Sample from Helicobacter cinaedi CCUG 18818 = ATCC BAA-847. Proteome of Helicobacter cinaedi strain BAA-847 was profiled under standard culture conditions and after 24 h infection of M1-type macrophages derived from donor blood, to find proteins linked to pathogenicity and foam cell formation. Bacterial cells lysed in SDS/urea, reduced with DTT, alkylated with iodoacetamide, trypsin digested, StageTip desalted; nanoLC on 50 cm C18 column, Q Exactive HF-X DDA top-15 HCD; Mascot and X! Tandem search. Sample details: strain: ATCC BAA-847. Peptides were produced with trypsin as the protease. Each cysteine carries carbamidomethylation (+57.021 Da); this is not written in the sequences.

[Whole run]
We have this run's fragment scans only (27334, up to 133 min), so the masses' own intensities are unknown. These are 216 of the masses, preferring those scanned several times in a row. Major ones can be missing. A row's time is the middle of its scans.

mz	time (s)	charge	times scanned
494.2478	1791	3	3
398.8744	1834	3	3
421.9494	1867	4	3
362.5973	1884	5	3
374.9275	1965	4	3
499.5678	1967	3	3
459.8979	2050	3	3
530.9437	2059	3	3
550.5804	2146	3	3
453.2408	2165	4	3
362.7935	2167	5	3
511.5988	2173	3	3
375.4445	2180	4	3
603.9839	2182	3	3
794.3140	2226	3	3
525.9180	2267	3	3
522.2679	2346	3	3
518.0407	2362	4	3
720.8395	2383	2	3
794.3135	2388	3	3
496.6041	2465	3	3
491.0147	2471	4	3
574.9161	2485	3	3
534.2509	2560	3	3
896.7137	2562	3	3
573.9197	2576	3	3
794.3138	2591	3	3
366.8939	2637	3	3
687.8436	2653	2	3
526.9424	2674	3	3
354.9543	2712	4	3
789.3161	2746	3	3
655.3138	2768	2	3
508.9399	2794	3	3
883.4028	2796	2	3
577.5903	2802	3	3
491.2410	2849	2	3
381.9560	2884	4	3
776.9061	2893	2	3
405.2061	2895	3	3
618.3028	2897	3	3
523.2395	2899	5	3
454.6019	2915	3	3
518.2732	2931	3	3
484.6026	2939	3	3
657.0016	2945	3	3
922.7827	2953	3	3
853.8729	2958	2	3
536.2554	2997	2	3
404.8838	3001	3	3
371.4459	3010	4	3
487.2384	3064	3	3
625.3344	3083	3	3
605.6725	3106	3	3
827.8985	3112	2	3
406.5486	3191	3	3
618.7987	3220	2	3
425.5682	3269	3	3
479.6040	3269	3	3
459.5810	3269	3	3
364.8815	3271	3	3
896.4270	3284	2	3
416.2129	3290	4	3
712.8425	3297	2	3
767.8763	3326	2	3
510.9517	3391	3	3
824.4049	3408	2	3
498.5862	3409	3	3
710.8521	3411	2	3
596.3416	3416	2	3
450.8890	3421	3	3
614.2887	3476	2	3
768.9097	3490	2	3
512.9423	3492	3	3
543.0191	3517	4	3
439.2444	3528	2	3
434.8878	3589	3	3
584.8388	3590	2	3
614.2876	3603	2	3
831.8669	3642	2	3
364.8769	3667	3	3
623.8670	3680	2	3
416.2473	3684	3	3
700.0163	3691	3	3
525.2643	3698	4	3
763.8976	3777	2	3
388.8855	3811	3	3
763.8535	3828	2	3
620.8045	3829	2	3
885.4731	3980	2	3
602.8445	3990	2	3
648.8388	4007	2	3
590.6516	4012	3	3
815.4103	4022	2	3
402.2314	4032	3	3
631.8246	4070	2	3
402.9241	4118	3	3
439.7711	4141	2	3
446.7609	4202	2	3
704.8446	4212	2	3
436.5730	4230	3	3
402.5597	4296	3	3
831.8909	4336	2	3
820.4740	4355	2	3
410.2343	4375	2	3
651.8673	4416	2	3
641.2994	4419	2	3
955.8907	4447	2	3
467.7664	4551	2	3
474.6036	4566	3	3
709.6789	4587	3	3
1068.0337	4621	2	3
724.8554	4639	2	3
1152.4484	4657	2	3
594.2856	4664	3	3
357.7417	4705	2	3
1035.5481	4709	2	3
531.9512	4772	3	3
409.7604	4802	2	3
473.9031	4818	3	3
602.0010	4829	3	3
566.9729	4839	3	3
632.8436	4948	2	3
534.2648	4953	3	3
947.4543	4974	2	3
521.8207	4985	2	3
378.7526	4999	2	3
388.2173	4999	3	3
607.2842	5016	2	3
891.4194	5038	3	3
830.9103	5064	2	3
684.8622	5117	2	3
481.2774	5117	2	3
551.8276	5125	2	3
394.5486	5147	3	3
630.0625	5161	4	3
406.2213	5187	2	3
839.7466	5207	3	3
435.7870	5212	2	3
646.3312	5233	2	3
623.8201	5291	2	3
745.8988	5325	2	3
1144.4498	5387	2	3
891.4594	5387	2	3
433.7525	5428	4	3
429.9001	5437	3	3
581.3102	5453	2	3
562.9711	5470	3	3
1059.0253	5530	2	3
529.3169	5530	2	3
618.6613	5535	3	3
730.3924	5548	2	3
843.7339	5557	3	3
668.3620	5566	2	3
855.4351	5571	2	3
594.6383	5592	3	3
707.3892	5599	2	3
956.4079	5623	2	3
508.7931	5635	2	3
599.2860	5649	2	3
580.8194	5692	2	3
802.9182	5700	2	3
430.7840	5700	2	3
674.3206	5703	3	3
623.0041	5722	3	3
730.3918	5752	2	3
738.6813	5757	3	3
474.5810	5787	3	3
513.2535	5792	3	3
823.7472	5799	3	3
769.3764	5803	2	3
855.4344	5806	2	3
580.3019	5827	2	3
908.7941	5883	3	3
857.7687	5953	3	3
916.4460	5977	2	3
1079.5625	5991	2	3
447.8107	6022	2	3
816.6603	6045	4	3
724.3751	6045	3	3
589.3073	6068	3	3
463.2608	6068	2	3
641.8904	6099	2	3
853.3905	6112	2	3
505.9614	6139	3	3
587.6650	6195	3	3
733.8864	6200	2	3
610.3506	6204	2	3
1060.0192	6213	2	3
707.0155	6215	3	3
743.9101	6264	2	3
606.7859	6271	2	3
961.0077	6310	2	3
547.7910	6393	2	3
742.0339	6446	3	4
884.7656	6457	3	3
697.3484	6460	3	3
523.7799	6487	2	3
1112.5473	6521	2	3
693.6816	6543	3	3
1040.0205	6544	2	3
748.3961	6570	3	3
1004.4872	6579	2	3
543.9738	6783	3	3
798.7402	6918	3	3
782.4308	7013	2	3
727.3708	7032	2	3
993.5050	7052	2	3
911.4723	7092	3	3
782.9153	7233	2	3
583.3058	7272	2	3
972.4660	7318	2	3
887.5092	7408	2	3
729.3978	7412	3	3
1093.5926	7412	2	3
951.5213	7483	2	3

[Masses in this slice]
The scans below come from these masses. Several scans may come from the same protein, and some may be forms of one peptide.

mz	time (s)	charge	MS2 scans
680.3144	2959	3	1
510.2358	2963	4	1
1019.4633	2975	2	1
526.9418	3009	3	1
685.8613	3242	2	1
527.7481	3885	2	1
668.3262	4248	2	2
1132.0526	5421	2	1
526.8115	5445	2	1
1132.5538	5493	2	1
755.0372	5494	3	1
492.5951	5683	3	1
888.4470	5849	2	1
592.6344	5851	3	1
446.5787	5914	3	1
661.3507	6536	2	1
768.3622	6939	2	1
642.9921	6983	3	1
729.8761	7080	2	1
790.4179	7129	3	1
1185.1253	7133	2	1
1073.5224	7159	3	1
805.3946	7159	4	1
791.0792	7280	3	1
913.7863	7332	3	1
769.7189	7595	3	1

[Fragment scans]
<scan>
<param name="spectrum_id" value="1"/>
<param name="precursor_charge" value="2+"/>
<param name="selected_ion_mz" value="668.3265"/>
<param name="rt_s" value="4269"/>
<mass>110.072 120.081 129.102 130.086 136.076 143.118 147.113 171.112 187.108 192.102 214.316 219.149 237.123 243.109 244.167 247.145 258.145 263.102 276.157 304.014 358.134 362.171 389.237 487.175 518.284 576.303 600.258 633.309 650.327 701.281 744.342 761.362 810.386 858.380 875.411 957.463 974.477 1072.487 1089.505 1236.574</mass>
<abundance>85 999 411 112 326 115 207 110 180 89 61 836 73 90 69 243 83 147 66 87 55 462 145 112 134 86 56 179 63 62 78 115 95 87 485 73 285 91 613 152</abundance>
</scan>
Explained peaks: 147.11 y1; 276.16 y2; 389.24 y3; 518.28 y4; 633.31 y5; 761.36 y6; 875.41 y7; 974.48 y8; 1089.51 y9; 1236.57 y10; 247.15 b2; 362.17 b3; 129.10 y1-H2O; 130.09 y1-NH3; 258.15 y2-H2O; 744.34 y6-NH3; 858.38 y7-NH3; 1072.49 y9-NH3; 219.15 a2; 243.11 internal NQ; 263.10 internal FD; 358.13 internal NQD; 487.18 internal NQDE; 120.08 F immonium
Putative peptide: VFDVNQDELEK - very strong, 99%

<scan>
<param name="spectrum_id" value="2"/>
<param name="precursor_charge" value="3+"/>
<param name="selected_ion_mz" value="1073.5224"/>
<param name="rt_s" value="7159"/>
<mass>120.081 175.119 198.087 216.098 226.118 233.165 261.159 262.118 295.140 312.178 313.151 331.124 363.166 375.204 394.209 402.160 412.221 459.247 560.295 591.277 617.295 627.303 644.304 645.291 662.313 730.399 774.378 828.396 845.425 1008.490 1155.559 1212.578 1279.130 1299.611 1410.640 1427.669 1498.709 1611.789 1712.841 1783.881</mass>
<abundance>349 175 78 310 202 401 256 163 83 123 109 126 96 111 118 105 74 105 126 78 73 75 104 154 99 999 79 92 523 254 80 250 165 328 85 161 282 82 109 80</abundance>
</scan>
Explained peaks: 175.12 y1; 312.18 y2; 459.25 y3; 560.30 y4; 730.40 y6; 845.43 y7; 1008.49 y8; 1155.56 y9; 1212.58 y10; 1299.61 y11; 1427.67 y12; 1498.71 y13; 1611.79 y14; 1712.84 y15; 1783.88 y16; 1279.13 y23(2+); 261.16 b2; 375.20 b3; 591.28 b5; 662.31 b6; 828.40 y7-NH3; 1410.64 y12-NH3; 644.30 b6-H2O; 645.29 b6-NH3; 233.17 a2; 198.09 internal NT-H2O; 216.10 internal NT; 226.12 internal PQ; 262.12 internal FN; 295.14 internal PQS-H2O; 313.15 internal PQS; 331.12 internal NTD; 363.17 internal FNT; 402.16 internal NTDA; 412.22 internal PQSV; 120.08 F immonium
Putative peptide: LFNTDAPQSVTNFATLAQSGFYN[+0.9840]GLTFHR - very strong, 99%

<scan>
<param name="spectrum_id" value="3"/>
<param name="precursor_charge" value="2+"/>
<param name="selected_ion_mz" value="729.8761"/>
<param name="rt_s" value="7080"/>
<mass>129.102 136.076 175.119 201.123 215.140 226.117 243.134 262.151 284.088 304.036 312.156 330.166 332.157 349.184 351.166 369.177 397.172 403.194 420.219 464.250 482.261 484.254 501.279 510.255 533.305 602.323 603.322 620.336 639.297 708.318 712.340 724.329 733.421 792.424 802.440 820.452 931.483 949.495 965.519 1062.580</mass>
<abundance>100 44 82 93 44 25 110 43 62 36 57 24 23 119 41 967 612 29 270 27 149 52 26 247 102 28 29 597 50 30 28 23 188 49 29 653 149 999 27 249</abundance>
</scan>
Explained peaks: 175.12 y1; 262.15 y2; 349.18 y3; 420.22 y4; 533.31 y5; 620.34 y6; 733.42 y7; 820.45 y8; 949.50 y9; 1062.58 y10; 284.09 b3; 397.17 b4; 510.26 b5; 639.30 b6; 332.16 y3-NH3; 403.19 y4-NH3; 602.32 y6-H2O; 802.44 y8-H2O; 931.48 y9-H2O; 708.32 b7-H2O; 369.18 a4; 482.26 a5; 201.12 internal SI; 215.14 internal IE-CO; 243.13 internal IE; 312.16 internal IES-H2O; 330.17 internal IES
Putative peptide: [-17.0265]-QGDIIESISIASSR - very strong, 99%

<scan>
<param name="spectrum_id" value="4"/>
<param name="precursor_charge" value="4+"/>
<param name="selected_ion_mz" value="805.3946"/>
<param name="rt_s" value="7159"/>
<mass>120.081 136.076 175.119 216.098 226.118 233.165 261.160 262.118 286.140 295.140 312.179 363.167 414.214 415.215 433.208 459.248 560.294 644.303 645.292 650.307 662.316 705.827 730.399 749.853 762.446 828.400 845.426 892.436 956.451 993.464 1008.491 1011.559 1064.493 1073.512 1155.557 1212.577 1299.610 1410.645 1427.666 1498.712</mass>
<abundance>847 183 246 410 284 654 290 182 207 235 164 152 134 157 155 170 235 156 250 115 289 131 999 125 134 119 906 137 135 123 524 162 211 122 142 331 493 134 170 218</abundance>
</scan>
The same neutral mass as scan 2, in a different charge state and at about the same time. Shared peaks include that scan's y6, y7, y8, y9, y10, y11, y12 and y13.
Explained peaks: 175.12 y1; 312.18 y2; 459.25 y3; 560.29 y4; 730.40 y6; 845.43 y7; 1008.49 y8; 1155.56 y9; 1212.58 y10; 1299.61 y11; 650.31 y11(2+); 1427.67 y12; 1498.71 y13; 749.85 y13(2+); 892.44 y16(2+); 261.16 b2; 662.32 b6; 1073.51 b10; 828.40 y7-NH3; 414.21 y7-H2O(2+); 1410.65 y12-NH3; 705.83 y12-NH3(2+); 644.30 b6-H2O; 645.29 b6-NH3; 956.45 b9-H2O; 233.17 a2; 216.10 internal NT; 226.12 internal PQ; 262.12 internal FN; 286.14 internal N[+0.9840]GL; 363.17 internal FNT; 120.08 F immonium; 136.08 Y immonium
Putative peptide: LFNTDAPQSVTNFATLAQSGFYN[+0.9840]GLTFHR - very strong, 99%

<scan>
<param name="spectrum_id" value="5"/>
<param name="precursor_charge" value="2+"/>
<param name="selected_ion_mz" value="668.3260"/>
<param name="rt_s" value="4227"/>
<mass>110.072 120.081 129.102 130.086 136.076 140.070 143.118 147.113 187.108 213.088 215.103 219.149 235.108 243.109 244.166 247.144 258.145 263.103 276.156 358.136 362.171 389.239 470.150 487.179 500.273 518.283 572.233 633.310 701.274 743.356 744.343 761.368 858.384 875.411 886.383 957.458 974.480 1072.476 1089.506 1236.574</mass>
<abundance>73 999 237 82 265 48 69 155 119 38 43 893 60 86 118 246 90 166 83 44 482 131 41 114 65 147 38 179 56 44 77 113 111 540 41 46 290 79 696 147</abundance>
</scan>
Same precursor as scan 1. The peaks in common include that scan's y3, y4, y5, y6, y7, y8, y9 and y10.
Explained peaks: 147.11 y1; 276.16 y2; 389.24 y3; 518.28 y4; 633.31 y5; 761.37 y6; 875.41 y7; 974.48 y8; 1089.51 y9; 1236.57 y10; 247.14 b2; 362.17 b3; 129.10 y1-H2O; 130.09 y1-NH3; 258.15 y2-H2O; 500.27 y4-H2O; 743.36 y6-H2O; 744.34 y6-NH3; 858.38 y7-NH3; 957.46 y8-NH3; 1072.48 y9-NH3; 219.15 a2; 187.11 internal DV-CO; 215.10 internal DV; 235.11 internal FD-CO; 243.11 internal NQ; 263.10 internal FD; 358.14 internal NQD; 487.18 internal NQDE; 120.08 F immonium
Putative peptide: VFDVNQDELEK - very strong, 99%

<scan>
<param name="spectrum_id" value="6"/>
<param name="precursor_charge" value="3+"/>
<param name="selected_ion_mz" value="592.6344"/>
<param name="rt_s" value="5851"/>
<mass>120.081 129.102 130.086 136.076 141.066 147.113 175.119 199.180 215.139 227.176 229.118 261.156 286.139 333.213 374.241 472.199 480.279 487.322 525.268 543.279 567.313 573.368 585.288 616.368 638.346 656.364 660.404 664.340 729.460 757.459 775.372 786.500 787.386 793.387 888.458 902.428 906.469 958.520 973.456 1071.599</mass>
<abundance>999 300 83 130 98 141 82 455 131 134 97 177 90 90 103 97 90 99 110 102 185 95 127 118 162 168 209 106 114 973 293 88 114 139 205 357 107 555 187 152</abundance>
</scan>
Explained peaks: 147.11 y1; 333.21 y3; 480.28 y4; 567.31 y5; 787.39 y7; 902.43 y8; 973.46 y9; 543.28 b5; 656.36 b6; 129.10 y1-H2O; 130.09 y1-NH3; 525.27 b5-H2O; 638.35 b6-H2O; 286.14 internal ADV; 120.08 F immonium; 136.08 Y immonium
Putative peptide: EKADVIFAN[+0.9840]GYSFSVK - strong, 90%

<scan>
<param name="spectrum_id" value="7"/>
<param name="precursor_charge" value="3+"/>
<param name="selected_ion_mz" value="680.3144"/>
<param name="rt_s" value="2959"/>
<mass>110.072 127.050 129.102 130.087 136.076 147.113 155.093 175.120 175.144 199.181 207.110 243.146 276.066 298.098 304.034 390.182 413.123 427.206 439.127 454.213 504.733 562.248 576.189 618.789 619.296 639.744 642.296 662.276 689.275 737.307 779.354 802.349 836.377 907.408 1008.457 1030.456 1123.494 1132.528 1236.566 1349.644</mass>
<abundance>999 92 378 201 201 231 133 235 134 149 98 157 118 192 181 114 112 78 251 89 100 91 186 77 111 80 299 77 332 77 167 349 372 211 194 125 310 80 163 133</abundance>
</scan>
Explained peaks: 175.12 y1; 427.21 y3; 642.30 y5; 779.35 y6; 390.18 y6(2+); 836.38 y7; 907.41 y8; 454.21 y8(2+); 1008.46 y9; 504.73 y9(2+); 1123.49 y10; 562.25 y10(2+); 1236.57 y11; 618.79 y11(2+); 1349.64 y12; 298.10 b2; 413.12 b3; 576.19 b4; 689.28 b5; 802.35 b6; 1030.46 b8; 276.07 internal CD; 439.13 internal CDY; 110.07 H immonium; 136.08 Y immonium; 619.30 y11(2+) iso1
Putative peptide: HCDYILIDTAGHSQHDR isolated at M+1 - very strong, 99%

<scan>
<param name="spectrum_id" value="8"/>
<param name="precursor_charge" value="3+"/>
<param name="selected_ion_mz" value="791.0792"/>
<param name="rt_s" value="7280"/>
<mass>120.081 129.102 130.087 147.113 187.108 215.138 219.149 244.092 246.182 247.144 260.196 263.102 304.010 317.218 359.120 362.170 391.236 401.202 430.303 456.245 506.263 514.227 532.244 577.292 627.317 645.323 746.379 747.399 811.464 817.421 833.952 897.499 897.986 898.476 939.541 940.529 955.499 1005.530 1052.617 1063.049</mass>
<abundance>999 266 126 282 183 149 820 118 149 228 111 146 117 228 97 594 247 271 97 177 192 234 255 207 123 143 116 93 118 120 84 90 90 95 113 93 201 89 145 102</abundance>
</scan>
Explained peaks: 147.11 y1; 246.18 y2; 317.22 y3; 430.30 y4; 811.46 y7; 939.54 y8; 1052.62 y9; 833.95 y14(2+); 897.99 y15(2+); 955.50 y16(2+); 247.14 b2; 362.17 b3; 129.10 y1-H2O; 130.09 y1-NH3; 219.15 a2; 244.09 internal N[+0.9840]Q; 263.10 internal FD; 359.12 internal N[+0.9840]QD; 120.08 F immonium
Putative peptide: VFDVN[+0.9840]QDELEKLQYAFIAVK isolated at M+1 - moderate, 70% / VFDVNQ[+0.9840]DELEKLQYAFIAVK isolated at M+1 - very weak, 20%

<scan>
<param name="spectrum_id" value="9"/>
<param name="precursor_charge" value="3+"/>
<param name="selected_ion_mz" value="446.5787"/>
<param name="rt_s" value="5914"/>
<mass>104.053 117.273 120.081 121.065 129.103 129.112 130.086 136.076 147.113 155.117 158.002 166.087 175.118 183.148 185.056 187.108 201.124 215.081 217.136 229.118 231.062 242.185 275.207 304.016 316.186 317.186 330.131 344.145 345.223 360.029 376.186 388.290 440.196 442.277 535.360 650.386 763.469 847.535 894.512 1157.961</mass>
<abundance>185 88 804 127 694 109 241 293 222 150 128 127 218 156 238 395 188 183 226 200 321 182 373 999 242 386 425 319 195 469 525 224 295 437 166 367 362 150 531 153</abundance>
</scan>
Explained peaks: nothing assigned
Putative peptide: unassigned

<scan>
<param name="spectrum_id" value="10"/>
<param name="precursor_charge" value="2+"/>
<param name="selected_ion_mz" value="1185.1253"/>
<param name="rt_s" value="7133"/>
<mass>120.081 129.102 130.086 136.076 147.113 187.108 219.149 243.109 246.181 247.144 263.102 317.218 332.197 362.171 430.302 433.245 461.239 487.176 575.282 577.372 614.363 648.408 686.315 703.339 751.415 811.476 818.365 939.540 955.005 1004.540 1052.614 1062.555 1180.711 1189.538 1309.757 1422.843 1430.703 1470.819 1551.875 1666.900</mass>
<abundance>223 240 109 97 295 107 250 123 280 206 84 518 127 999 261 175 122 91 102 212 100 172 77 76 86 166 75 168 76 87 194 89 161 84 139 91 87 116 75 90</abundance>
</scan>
Relative to scan 1, this peptide measures about 1033.60 Da heavier. Shared peaks include that scan's b2, b3 and y1. Shifted by that mass: scan 1's y2 to 1309.76 (y11 here), y3 to 1422.84 (y12 here), y4 to 1551.88 (y13 here), y5 to 1666.90 (y14 here).
Explained peaks: 147.11 y1; 246.18 y2; 317.22 y3; 430.30 y4; 577.37 y5; 648.41 y6; 811.48 y7; 939.54 y8; 1052.61 y9; 1180.71 y10; 1309.76 y11; 1422.84 y12; 1551.88 y13; 1666.90 y14; 955.01 y16(2+); 1004.54 y17(2+); 247.14 b2; 362.17 b3; 461.24 b4; 575.28 b5; 703.34 b6; 818.37 b7; 1189.54 b10; 1430.70 b12; 129.10 y1-H2O; 130.09 y1-NH3; 686.32 b6-NH3; 219.15 a2; 433.25 a4; 243.11 internal NQ; 263.10 internal FD; 332.20 internal AFI; 487.18 internal NQDE; 120.08 F immonium; 136.08 Y immonium
Putative peptide: VFDVNQDELEKLQYAFIAVK - very strong, 99%

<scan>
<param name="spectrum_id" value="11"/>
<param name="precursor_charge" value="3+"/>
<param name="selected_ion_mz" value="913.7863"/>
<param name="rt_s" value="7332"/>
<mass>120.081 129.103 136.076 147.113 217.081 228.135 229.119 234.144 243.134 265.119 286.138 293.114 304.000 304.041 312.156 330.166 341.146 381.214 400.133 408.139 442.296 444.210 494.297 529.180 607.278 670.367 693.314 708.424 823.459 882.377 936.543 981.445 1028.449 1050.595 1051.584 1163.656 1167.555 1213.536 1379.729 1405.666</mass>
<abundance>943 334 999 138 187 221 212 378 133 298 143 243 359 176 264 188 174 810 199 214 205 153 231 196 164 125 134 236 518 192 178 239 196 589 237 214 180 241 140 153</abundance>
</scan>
Explained peaks: 147.11 y1; 234.14 y2; 381.21 y3; 494.30 y4; 708.42 y6; 823.46 y7; 936.54 y8; 1050.60 y9; 1163.66 y10; 1379.73 y12; 293.11 b2; 408.14 b3; 1028.45 b8; 1213.54 b10; 607.28 b10(2+); 129.10 y1-H2O; 265.12 a2; 217.08 internal DT; 228.14 internal LN; 229.12 internal DL; 243.13 internal EL; 312.16 internal SEL-H2O; 330.17 internal SEL; 444.21 internal SELN; 120.08 F immonium; 136.08 Y immonium
Putative peptide: YEDLKDTYNAFSELNIDTLIFSK - very strong, 99%

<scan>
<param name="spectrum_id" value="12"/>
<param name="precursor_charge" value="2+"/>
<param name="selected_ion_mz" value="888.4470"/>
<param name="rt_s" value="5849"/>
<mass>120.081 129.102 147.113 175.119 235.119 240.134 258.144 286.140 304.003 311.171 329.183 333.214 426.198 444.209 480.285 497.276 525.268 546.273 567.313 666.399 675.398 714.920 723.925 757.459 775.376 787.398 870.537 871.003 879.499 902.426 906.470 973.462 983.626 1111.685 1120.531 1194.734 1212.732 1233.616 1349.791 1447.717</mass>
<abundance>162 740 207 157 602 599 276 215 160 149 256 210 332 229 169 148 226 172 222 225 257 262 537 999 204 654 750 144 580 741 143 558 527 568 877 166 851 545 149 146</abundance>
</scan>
The same neutral mass as scan 6, in a different charge state and at about the same time. Shared peaks include that scan's y1, y3, y4, y5, y7, y8 and y9.
Explained peaks: 147.11 y1; 333.21 y3; 480.29 y4; 567.31 y5; 787.40 y7; 902.43 y8; 973.46 y9; 1120.53 y10; 1233.62 y11; 1447.72 y13; 258.14 b2; 329.18 b3; 444.21 b4; 129.10 y1-H2O; 240.13 b2-H2O; 311.17 b3-H2O; 426.20 b4-H2O; 525.27 b5-H2O; 286.14 internal ADV; 120.08 F immonium
Putative peptide: EKADVIFAN[+0.9840]GYSFSVK - very strong, 99%

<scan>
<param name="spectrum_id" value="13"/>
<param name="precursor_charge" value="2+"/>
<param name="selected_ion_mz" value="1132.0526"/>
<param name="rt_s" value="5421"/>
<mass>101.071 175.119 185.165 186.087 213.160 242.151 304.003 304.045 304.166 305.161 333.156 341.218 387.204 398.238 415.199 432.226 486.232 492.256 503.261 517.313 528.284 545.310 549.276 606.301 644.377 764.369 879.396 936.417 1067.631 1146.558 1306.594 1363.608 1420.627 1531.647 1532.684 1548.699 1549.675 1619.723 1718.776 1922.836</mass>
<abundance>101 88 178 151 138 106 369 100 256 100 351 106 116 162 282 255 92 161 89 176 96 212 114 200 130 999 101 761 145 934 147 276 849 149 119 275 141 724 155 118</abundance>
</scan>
Explained peaks: 175.12 y1; 492.26 y4; 549.28 y5; 606.30 y6; 764.37 y8; 879.40 y9; 936.42 y10; 1146.56 y12; 1306.59 y13; 1363.61 y14; 1420.63 y15; 1548.70 y16; 1619.72 y17; 1718.78 y18; 213.16 b2; 341.22 b3; 398.24 b4; 545.31 b5; 644.38 b6; 1531.65 y16-NH3; 528.28 b5-NH3; 185.17 a2; 517.31 a5; 186.09 internal QG; 242.15 internal IQ; 304.17 internal GFV; 333.16 internal QGF; 432.23 internal QGFV; 101.07 Q immonium
Putative peptide: VIQGFVAQGGCPIGN[+0.9840]GTGGPGYR - very strong, 99%

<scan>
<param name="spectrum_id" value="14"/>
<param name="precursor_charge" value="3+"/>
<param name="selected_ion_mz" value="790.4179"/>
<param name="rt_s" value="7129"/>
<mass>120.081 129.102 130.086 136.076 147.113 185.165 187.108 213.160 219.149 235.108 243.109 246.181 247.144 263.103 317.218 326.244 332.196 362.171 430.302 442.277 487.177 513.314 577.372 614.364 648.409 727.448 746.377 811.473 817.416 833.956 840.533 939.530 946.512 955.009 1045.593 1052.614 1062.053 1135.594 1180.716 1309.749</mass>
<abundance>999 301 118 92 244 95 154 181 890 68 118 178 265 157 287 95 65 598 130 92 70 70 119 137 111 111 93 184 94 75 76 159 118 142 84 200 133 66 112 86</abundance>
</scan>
The same neutral mass as scan 10, in a different charge state and at about the same time. Recurring here: that scan's y5, y6, y7, y8, y9, y10, y11 and y16(2+).
Explained peaks: 147.11 y1; 246.18 y2; 317.22 y3; 430.30 y4; 577.37 y5; 648.41 y6; 811.47 y7; 939.53 y8; 1052.61 y9; 1180.72 y10; 1309.75 y11; 833.96 y14(2+); 955.01 y16(2+); 1062.05 y18(2+); 1135.59 y19(2+); 247.14 b2; 362.17 b3; 129.10 y1-H2O; 130.09 y1-NH3; 219.15 a2; 235.11 internal YA; 243.11 internal NQ; 263.10 internal FD; 332.20 internal AFI; 487.18 internal NQDE; 120.08 F immonium; 136.08 Y immonium
Putative peptide: VFDVNQDELEKLQYAFIAVK - very strong, 99%

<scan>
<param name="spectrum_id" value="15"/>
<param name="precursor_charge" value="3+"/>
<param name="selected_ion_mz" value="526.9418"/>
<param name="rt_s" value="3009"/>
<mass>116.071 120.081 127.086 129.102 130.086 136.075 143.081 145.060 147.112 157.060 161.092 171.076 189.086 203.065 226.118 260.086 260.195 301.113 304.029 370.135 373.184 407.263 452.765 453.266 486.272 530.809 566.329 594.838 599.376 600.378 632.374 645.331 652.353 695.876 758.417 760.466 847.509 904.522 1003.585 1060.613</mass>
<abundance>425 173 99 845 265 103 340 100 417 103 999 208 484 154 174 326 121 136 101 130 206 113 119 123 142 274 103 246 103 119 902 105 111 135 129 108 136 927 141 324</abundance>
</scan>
Explained peaks: 147.11 y1; 260.20 y2; 407.26 y3; 632.37 y5; 760.47 y6; 847.51 y7; 904.52 y8; 452.77 y8(2+); 1003.59 y9; 1060.61 y10; 530.81 y10(2+); 566.33 y11(2+); 594.84 y12(2+); 652.35 y13(2+); 189.09 b2; 129.10 y1-H2O; 130.09 y1-NH3; 171.08 b2-H2O; 161.09 a2; 145.06 internal GS; 203.07 internal SD; 226.12 internal PQ; 260.09 internal SDG; 301.11 internal DGAG; 373.18 internal PQF; 486.27 internal PQFL; 120.08 F immonium; 453.27 y8(2+) iso1
Putative peptide: TSSDGAGVGSKPQFLK - very strong, 99%

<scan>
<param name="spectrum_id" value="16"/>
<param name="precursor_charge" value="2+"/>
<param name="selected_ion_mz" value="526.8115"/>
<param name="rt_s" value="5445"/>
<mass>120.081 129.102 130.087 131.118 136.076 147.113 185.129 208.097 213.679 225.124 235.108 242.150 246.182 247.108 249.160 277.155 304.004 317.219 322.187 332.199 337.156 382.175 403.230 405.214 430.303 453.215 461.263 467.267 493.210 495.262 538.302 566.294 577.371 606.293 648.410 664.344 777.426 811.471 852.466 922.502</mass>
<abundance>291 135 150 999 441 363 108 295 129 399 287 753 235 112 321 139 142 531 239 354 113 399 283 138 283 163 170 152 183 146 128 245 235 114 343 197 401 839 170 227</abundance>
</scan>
Relative to scan 14, the neutral mass is about 1316.62 Da lighter. The peaks in common include scan 14's y1, y2, y3, y4, y5, y6 and y7.
Explained peaks: 147.11 y1; 246.18 y2; 317.22 y3; 430.30 y4; 577.37 y5; 648.41 y6; 811.47 y7; 242.15 b2; 405.21 b3; 129.10 y1-H2O; 130.09 y1-NH3; 922.50 y8-NH3; 225.12 b2-NH3; 606.29 b5-NH3; 185.13 internal IA; 235.11 internal YA; 332.20 internal AFI; 382.18 internal YAF; 495.26 internal YAFI; 120.08 F immonium; 136.08 Y immonium
Putative peptide: LQYAFIAVK - very strong, 99%

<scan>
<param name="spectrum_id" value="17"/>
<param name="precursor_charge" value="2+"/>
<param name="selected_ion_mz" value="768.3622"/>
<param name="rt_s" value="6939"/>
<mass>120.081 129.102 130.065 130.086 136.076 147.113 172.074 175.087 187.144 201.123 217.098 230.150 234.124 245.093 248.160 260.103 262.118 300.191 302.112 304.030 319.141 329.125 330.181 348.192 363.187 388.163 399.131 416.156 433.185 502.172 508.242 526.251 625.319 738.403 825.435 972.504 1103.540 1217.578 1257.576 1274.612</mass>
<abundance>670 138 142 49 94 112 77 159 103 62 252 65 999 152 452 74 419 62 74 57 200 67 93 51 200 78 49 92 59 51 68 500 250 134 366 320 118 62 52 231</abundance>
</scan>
Explained peaks: 147.11 y1; 248.16 y2; 363.19 y3; 526.25 y4; 625.32 y5; 738.40 y6; 825.44 y7; 972.50 y8; 1103.54 y9; 1217.58 y10; 1274.61 y11; 262.12 b2; 319.14 b3; 433.19 b4; 129.10 y1-H2O; 130.09 y1-NH3; 230.15 y2-H2O; 508.24 y4-H2O; 1257.58 y11-NH3; 245.09 b2-NH3; 302.11 b3-NH3; 416.16 b4-NH3; 234.12 a2; 201.12 internal SL; 300.19 internal SLV; 330.18 internal FSL-H2O; 348.19 internal FSL; 120.08 F immonium; 136.08 Y immonium
Putative peptide: NFGNMFSLVYDTK - very strong, 99%

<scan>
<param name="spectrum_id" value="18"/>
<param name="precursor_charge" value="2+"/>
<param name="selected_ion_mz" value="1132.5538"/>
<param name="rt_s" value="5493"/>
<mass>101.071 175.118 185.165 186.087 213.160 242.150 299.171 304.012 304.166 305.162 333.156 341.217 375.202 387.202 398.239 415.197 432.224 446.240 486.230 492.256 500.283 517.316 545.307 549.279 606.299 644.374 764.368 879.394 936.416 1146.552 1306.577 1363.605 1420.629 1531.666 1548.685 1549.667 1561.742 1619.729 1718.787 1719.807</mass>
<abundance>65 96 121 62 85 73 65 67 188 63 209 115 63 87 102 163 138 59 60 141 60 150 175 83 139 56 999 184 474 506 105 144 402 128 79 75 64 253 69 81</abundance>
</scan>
Explained peaks: 175.12 y1; 492.26 y4; 549.28 y5; 606.30 y6; 764.37 y8; 879.39 y9; 936.42 y10; 1146.55 y12; 1306.58 y13; 1363.61 y14; 1420.63 y15; 1548.69 y16; 1619.73 y17; 1718.79 y18; 213.16 b2; 341.22 b3; 398.24 b4; 545.31 b5; 644.37 b6; 1531.67 y16-NH3; 185.17 a2; 517.32 a5; 186.09 internal QG; 242.15 internal IQ; 299.17 internal IQG; 304.17 internal GFV; 333.16 internal QGF; 375.20 internal GFVA; 432.22 internal QGFV; 446.24 internal IQGF; 101.07 Q immonium
Putative peptide: VIQGFVAQGGCPIGN[+0.9840]GTGGPGYR isolated at M+1 - strong, 90%

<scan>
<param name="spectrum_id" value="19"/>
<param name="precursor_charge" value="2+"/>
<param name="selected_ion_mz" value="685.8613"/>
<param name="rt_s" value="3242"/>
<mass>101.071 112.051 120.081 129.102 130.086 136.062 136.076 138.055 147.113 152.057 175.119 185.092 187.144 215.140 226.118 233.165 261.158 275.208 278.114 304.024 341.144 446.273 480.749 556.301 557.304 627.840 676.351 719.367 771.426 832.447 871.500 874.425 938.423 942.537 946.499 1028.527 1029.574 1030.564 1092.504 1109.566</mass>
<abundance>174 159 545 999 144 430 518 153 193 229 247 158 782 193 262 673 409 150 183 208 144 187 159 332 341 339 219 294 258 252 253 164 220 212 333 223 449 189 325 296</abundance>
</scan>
Explained peaks: 147.11 y1; 719.37 y6; 832.45 y7; 946.50 y8; 261.16 b2; 1109.57 b9; 129.10 y1-H2O; 130.09 y1-NH3; 233.17 a2; 676.35 precursor-H2O(2+); 120.08 F immonium; 136.08 Y immonium
Putative peptide: LFYNLSENKNK isolated at M+1 - very strong, 99%

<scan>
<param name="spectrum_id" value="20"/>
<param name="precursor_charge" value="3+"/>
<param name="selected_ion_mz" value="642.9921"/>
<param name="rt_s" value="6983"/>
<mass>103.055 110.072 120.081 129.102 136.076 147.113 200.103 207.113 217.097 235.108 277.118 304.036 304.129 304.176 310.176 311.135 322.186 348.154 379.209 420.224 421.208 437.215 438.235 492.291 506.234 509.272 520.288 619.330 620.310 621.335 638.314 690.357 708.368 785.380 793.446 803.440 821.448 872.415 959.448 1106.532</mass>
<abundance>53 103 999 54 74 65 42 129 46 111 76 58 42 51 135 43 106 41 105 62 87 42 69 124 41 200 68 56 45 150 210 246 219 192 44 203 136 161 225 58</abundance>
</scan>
Explained peaks: 147.11 y1; 310.18 y2; 438.24 y3; 509.27 y4; 638.31 y5; 785.38 y6; 872.42 y7; 959.45 y8; 322.19 b3; 379.21 b4; 492.29 b5; 621.34 b6; 708.37 b7; 821.45 b8; 129.10 y1-H2O; 420.22 y3-H2O; 421.21 y3-NH3; 620.31 y5-H2O; 304.18 b3-H2O; 690.36 b7-H2O; 803.44 b8-H2O; 200.10 internal AQ; 207.11 internal FS-CO; 217.10 internal FS-H2O; 235.11 internal FS; 277.12 internal FE; 348.15 internal FEA; 437.22 internal HGLE; 110.07 H immonium; 120.08 F immonium; 136.08 Y immonium
Putative peptide: ALHGLESLFSSFEAQYK - very strong, 99%

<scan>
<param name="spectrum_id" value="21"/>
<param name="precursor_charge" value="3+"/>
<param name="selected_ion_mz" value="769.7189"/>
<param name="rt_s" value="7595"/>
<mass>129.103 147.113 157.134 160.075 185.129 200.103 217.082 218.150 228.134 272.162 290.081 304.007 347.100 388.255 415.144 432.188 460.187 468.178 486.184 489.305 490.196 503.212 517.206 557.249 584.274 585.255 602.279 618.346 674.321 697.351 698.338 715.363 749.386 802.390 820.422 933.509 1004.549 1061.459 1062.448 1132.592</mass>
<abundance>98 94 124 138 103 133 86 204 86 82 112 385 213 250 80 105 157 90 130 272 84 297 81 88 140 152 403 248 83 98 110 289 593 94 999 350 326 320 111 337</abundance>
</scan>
Explained peaks: nothing assigned
Putative peptide: no reliable match

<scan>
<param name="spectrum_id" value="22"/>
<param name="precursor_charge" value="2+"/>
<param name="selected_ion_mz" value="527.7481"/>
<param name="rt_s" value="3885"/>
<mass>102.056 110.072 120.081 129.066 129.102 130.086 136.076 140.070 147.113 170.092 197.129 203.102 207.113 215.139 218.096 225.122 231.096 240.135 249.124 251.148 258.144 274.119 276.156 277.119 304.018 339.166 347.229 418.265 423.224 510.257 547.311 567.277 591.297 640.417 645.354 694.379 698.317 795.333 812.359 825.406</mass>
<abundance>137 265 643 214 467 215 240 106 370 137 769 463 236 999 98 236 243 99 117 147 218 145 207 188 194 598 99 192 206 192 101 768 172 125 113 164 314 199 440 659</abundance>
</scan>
Explained peaks: 147.11 y1; 276.16 y2; 423.22 y3; 510.26 y4; 567.28 y5; 698.32 y6; 812.36 y7; 129.10 y1-H2O; 130.09 y1-NH3; 258.14 y2-H2O; 795.33 y7-NH3; 225.12 b2-H2O; 339.17 b3-H2O; 102.06 a1; 215.14 a2; 249.12 internal FE-CO; 277.12 internal FE; 120.08 F immonium
Putative peptide: EINMGSFEK - very strong, 99%

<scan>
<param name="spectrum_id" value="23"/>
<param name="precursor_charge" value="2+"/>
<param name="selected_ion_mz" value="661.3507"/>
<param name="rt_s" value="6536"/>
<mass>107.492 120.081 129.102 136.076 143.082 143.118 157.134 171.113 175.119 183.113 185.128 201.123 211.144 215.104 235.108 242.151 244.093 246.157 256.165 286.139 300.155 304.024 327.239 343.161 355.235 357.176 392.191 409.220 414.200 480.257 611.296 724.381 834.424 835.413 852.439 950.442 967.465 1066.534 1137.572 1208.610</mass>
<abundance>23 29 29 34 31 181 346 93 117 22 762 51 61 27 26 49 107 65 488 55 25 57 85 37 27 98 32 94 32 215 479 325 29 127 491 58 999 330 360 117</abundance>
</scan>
Explained peaks: 175.12 y1; 246.16 y2; 409.22 y3; 480.26 y4; 611.30 y5; 724.38 y6; 852.44 y7; 967.47 y8; 1066.53 y9; 1137.57 y10; 1208.61 y11; 185.13 b2; 256.17 b3; 355.24 b4; 392.19 y3-NH3; 835.41 y7-NH3; 950.44 y8-NH3; 157.13 a2; 327.24 a4; 143.08 internal AA; 143.12 internal AV-CO; 171.11 internal AV; 215.10 internal VD; 235.11 internal AY; 242.15 internal QL; 244.09 internal DQ; 286.14 internal AVD; 343.16 internal VDQ; 357.18 internal DQL; 414.20 internal AVDQ; 136.08 Y immonium
Putative peptide: LAAVDQLMAYAR - very strong, 99%

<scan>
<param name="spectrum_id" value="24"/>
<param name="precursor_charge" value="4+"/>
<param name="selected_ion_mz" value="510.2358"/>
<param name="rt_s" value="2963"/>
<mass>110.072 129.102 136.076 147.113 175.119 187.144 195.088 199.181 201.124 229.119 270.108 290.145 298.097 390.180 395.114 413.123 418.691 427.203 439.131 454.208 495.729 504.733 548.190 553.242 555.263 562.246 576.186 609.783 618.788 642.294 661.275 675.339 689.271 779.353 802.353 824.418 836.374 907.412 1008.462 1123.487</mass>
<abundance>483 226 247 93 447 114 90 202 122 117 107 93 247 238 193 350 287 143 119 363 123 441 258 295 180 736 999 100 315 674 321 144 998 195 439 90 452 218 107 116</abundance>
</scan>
Explained peaks: 175.12 y1; 290.15 y2; 427.20 y3; 555.26 y4; 642.29 y5; 779.35 y6; 390.18 y6(2+); 836.37 y7; 418.69 y7(2+); 907.41 y8; 454.21 y8(2+); 1008.46 y9; 504.73 y9(2+); 1123.49 y10; 562.25 y10(2+); 618.79 y11(2+); 298.10 b2; 413.12 b3; 576.19 b4; 689.27 b5; 802.35 b6; 495.73 y9-H2O(2+); 553.24 y10-H2O(2+); 609.78 y11-H2O(2+); 395.11 b3-H2O; 548.19 a4; 661.28 a5; 195.09 internal GH; 201.12 internal ID-CO; 229.12 internal ID; 439.13 internal CDY; 110.07 H immonium; 136.08 Y immonium
Putative peptide: HCDYILIDTAGHSQHDR - very strong, 99%

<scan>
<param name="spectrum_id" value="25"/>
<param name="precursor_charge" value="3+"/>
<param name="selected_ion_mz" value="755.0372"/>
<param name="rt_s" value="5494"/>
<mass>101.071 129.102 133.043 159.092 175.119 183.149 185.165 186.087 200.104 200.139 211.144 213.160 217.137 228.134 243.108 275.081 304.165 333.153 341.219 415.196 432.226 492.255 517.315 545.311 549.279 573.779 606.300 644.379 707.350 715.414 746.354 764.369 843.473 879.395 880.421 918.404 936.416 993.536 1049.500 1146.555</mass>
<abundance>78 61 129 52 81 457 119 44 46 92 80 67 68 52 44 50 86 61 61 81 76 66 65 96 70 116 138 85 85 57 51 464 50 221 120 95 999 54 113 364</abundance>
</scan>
Same neutral mass as scan 13, at another charge. The peaks in common include scan 13's y1, y4, y5, y6, y8, y9, y10 and y12.
Explained peaks: 175.12 y1; 492.26 y4; 549.28 y5; 606.30 y6; 707.35 y7; 764.37 y8; 879.40 y9; 936.42 y10; 1049.50 y11; 1146.56 y12; 573.78 y12(2+); 213.16 b2; 341.22 b3; 545.31 b5; 644.38 b6; 715.41 b7; 843.47 b8; 746.35 y8-H2O; 918.40 y10-H2O; 185.17 a2; 517.32 a5; 183.15 internal PI-CO; 186.09 internal QG; 200.10 internal AQ; 211.14 internal PI; 243.11 internal QGG; 275.08 internal GGC; 304.17 internal GFV; 333.15 internal QGF; 432.23 internal QGFV; 101.07 Q immonium; 133.04 C(cam) immonium
Putative peptide: VIQGFVAQGGCPIGN[+0.9840]GTGGPGYR - very strong, 99%

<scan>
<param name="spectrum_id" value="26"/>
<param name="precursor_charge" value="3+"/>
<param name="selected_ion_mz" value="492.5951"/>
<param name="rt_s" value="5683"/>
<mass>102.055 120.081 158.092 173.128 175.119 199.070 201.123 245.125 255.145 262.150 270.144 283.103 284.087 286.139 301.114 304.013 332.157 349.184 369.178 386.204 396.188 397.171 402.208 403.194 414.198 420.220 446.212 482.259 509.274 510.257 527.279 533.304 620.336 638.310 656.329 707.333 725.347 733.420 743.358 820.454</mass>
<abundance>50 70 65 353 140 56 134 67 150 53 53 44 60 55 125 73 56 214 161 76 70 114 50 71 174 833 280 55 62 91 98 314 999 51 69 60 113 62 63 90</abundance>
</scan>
Relative to scan 3, the neutral mass is about 17.03 Da heavier. Shared peaks include that scan's y1, y2, y3, y4, y5, y6, y7 and y8. Shifted by that mass: scan 3's b3 to 301.11, b4 to 414.20, b5 to 527.28, b6 to 656.33.
Explained peaks: 175.12 y1; 262.15 y2; 349.18 y3; 420.22 y4; 533.30 y5; 620.34 y6; 733.42 y7; 820.45 y8; 301.11 b3; 414.20 b4; 527.28 b5; 656.33 b6; 743.36 b7; 245.13 y2-NH3; 332.16 y3-NH3; 402.21 y4-H2O; 403.19 y4-NH3; 283.10 b3-H2O; 284.09 b3-NH3; 396.19 b4-H2O; 397.17 b4-NH3; 509.27 b5-H2O; 510.26 b5-NH3; 638.31 b6-H2O; 725.35 b7-H2O; 158.09 a2; 386.20 a4; 173.13 internal SI-CO; 201.12 internal SI; 286.14 internal GDI; 102.06 E immonium
Putative peptide: QGDIIESISIASSR - very strong, 99%

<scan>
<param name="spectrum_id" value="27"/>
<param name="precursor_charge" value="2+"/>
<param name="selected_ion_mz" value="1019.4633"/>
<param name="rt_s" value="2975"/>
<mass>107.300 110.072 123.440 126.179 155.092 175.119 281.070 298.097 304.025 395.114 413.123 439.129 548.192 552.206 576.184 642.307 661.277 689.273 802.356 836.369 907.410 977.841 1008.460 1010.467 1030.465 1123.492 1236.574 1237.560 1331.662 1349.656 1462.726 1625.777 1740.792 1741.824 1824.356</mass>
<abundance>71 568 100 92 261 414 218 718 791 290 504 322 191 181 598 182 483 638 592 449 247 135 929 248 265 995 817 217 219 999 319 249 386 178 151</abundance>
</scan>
The same neutral mass as scan 24, at another charge and at about the same time. The peaks in common include scan 24's b4, b5, b6, y1, y7, y8, y9 and y10.
Explained peaks: 175.12 y1; 836.37 y7; 907.41 y8; 1008.46 y9; 1123.49 y10; 1236.57 y11; 1349.66 y12; 1462.73 y13; 298.10 b2; 413.12 b3; 576.18 b4; 689.27 b5; 802.36 b6; 1030.47 b8; 395.11 b3-H2O; 548.19 a4; 661.28 a5; 1010.47 precursor-H2O(2+); 439.13 internal CDY; 110.07 H immonium
Putative peptide: HCDYILIDTAGHSQHDR - very strong, 99%

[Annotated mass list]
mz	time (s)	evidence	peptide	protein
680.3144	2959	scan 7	HCDYILIDTAGHSQHDR isolated at M+1	flhF
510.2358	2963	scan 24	HCDYILIDTAGHSQHDR	flhF
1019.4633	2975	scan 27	HCDYILIDTAGHSQHDR	flhF
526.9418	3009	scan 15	TSSDGAGVGSKPQFLK	Uncharacterized protein (A0AAI8MPB6)
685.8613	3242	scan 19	LFYNLSENKNK isolated at M+1	Uncharacterized protein (A0AAI8MPB6)
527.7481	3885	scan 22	EINMGSFEK	Uncharacterized protein (A0AAI8MPB6)
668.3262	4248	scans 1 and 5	VFDVNQDELEK	ppiA
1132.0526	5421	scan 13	VIQGFVAQGGCPIGN[+0.9840]GTGGPGYR	ppiA
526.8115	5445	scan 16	LQYAFIAVK	ppiA
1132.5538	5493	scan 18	VIQGFVAQGGCPIGN[+0.9840]GTGGPGYR isolated at M+1	ppiA
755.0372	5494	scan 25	VIQGFVAQGGCPIGN[+0.9840]GTGGPGYR	ppiA
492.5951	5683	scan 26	QGDIIESISIASSR	ppiA
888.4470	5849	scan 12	EKADVIFAN[+0.9840]GYSFSVK	Uncharacterized protein (A0AAI8MPB6)
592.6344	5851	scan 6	EKADVIFAN[+0.9840]GYSFSVK	Uncharacterized protein (A0AAI8MPB6)
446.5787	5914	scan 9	unknown	-
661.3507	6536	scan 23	LAAVDQLMAYAR	flhF
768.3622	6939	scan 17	NFGNMFSLVYDTK	flhF
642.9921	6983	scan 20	ALHGLESLFSSFEAQYK	Uncharacterized protein (A0AAI8MPB6)
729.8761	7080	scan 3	[-17.0265]-QGDIIESISIASSR	ppiA
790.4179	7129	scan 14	VFDVNQDELEKLQYAFIAVK	ppiA
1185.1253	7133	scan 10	VFDVNQDELEKLQYAFIAVK	ppiA
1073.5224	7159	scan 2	LFNTDAPQSVTNFATLAQSGFYN[+0.9840]GLTFHR	ppiA
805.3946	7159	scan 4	LFNTDAPQSVTNFATLAQSGFYN[+0.9840]GLTFHR	ppiA
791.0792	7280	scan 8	VFDVN[+0.9840]QDELEKLQYAFIAVK isolated at M+1 (uncertain)	ppiA
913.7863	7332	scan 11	YEDLKDTYNAFSELNIDTLIFSK	flhF
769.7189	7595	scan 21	unknown	-

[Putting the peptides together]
- Scans 1, 2, 3, 4, 5, 8, 10, 13, 14, 16, 18, 25 and 26: 6 peptides of Peptidyl-prolyl cis-trans isomerase (ppiA, A0AAI8MP42). These scans cover residues 8-27, 41-92 and 159-172 of its 172 residues.
- Scans 6, 12, 15, 19, 20 and 22: 5 peptides of Uncharacterized protein (HCBAA847_2077, A0AAI8MPB6). These scans cover residues 114-129, 137-145, 162-177, 230-240 and 308-324 of its 326 residues.
- Scans 7, 11, 17, 23, 24 and 27: 4 peptides of Flagellar biosynthesis protein FlhF (flhF, A0AAI8QG44). These scans cover residues 356-367, 391-407, 435-457 and 463-475 of its 513 residues.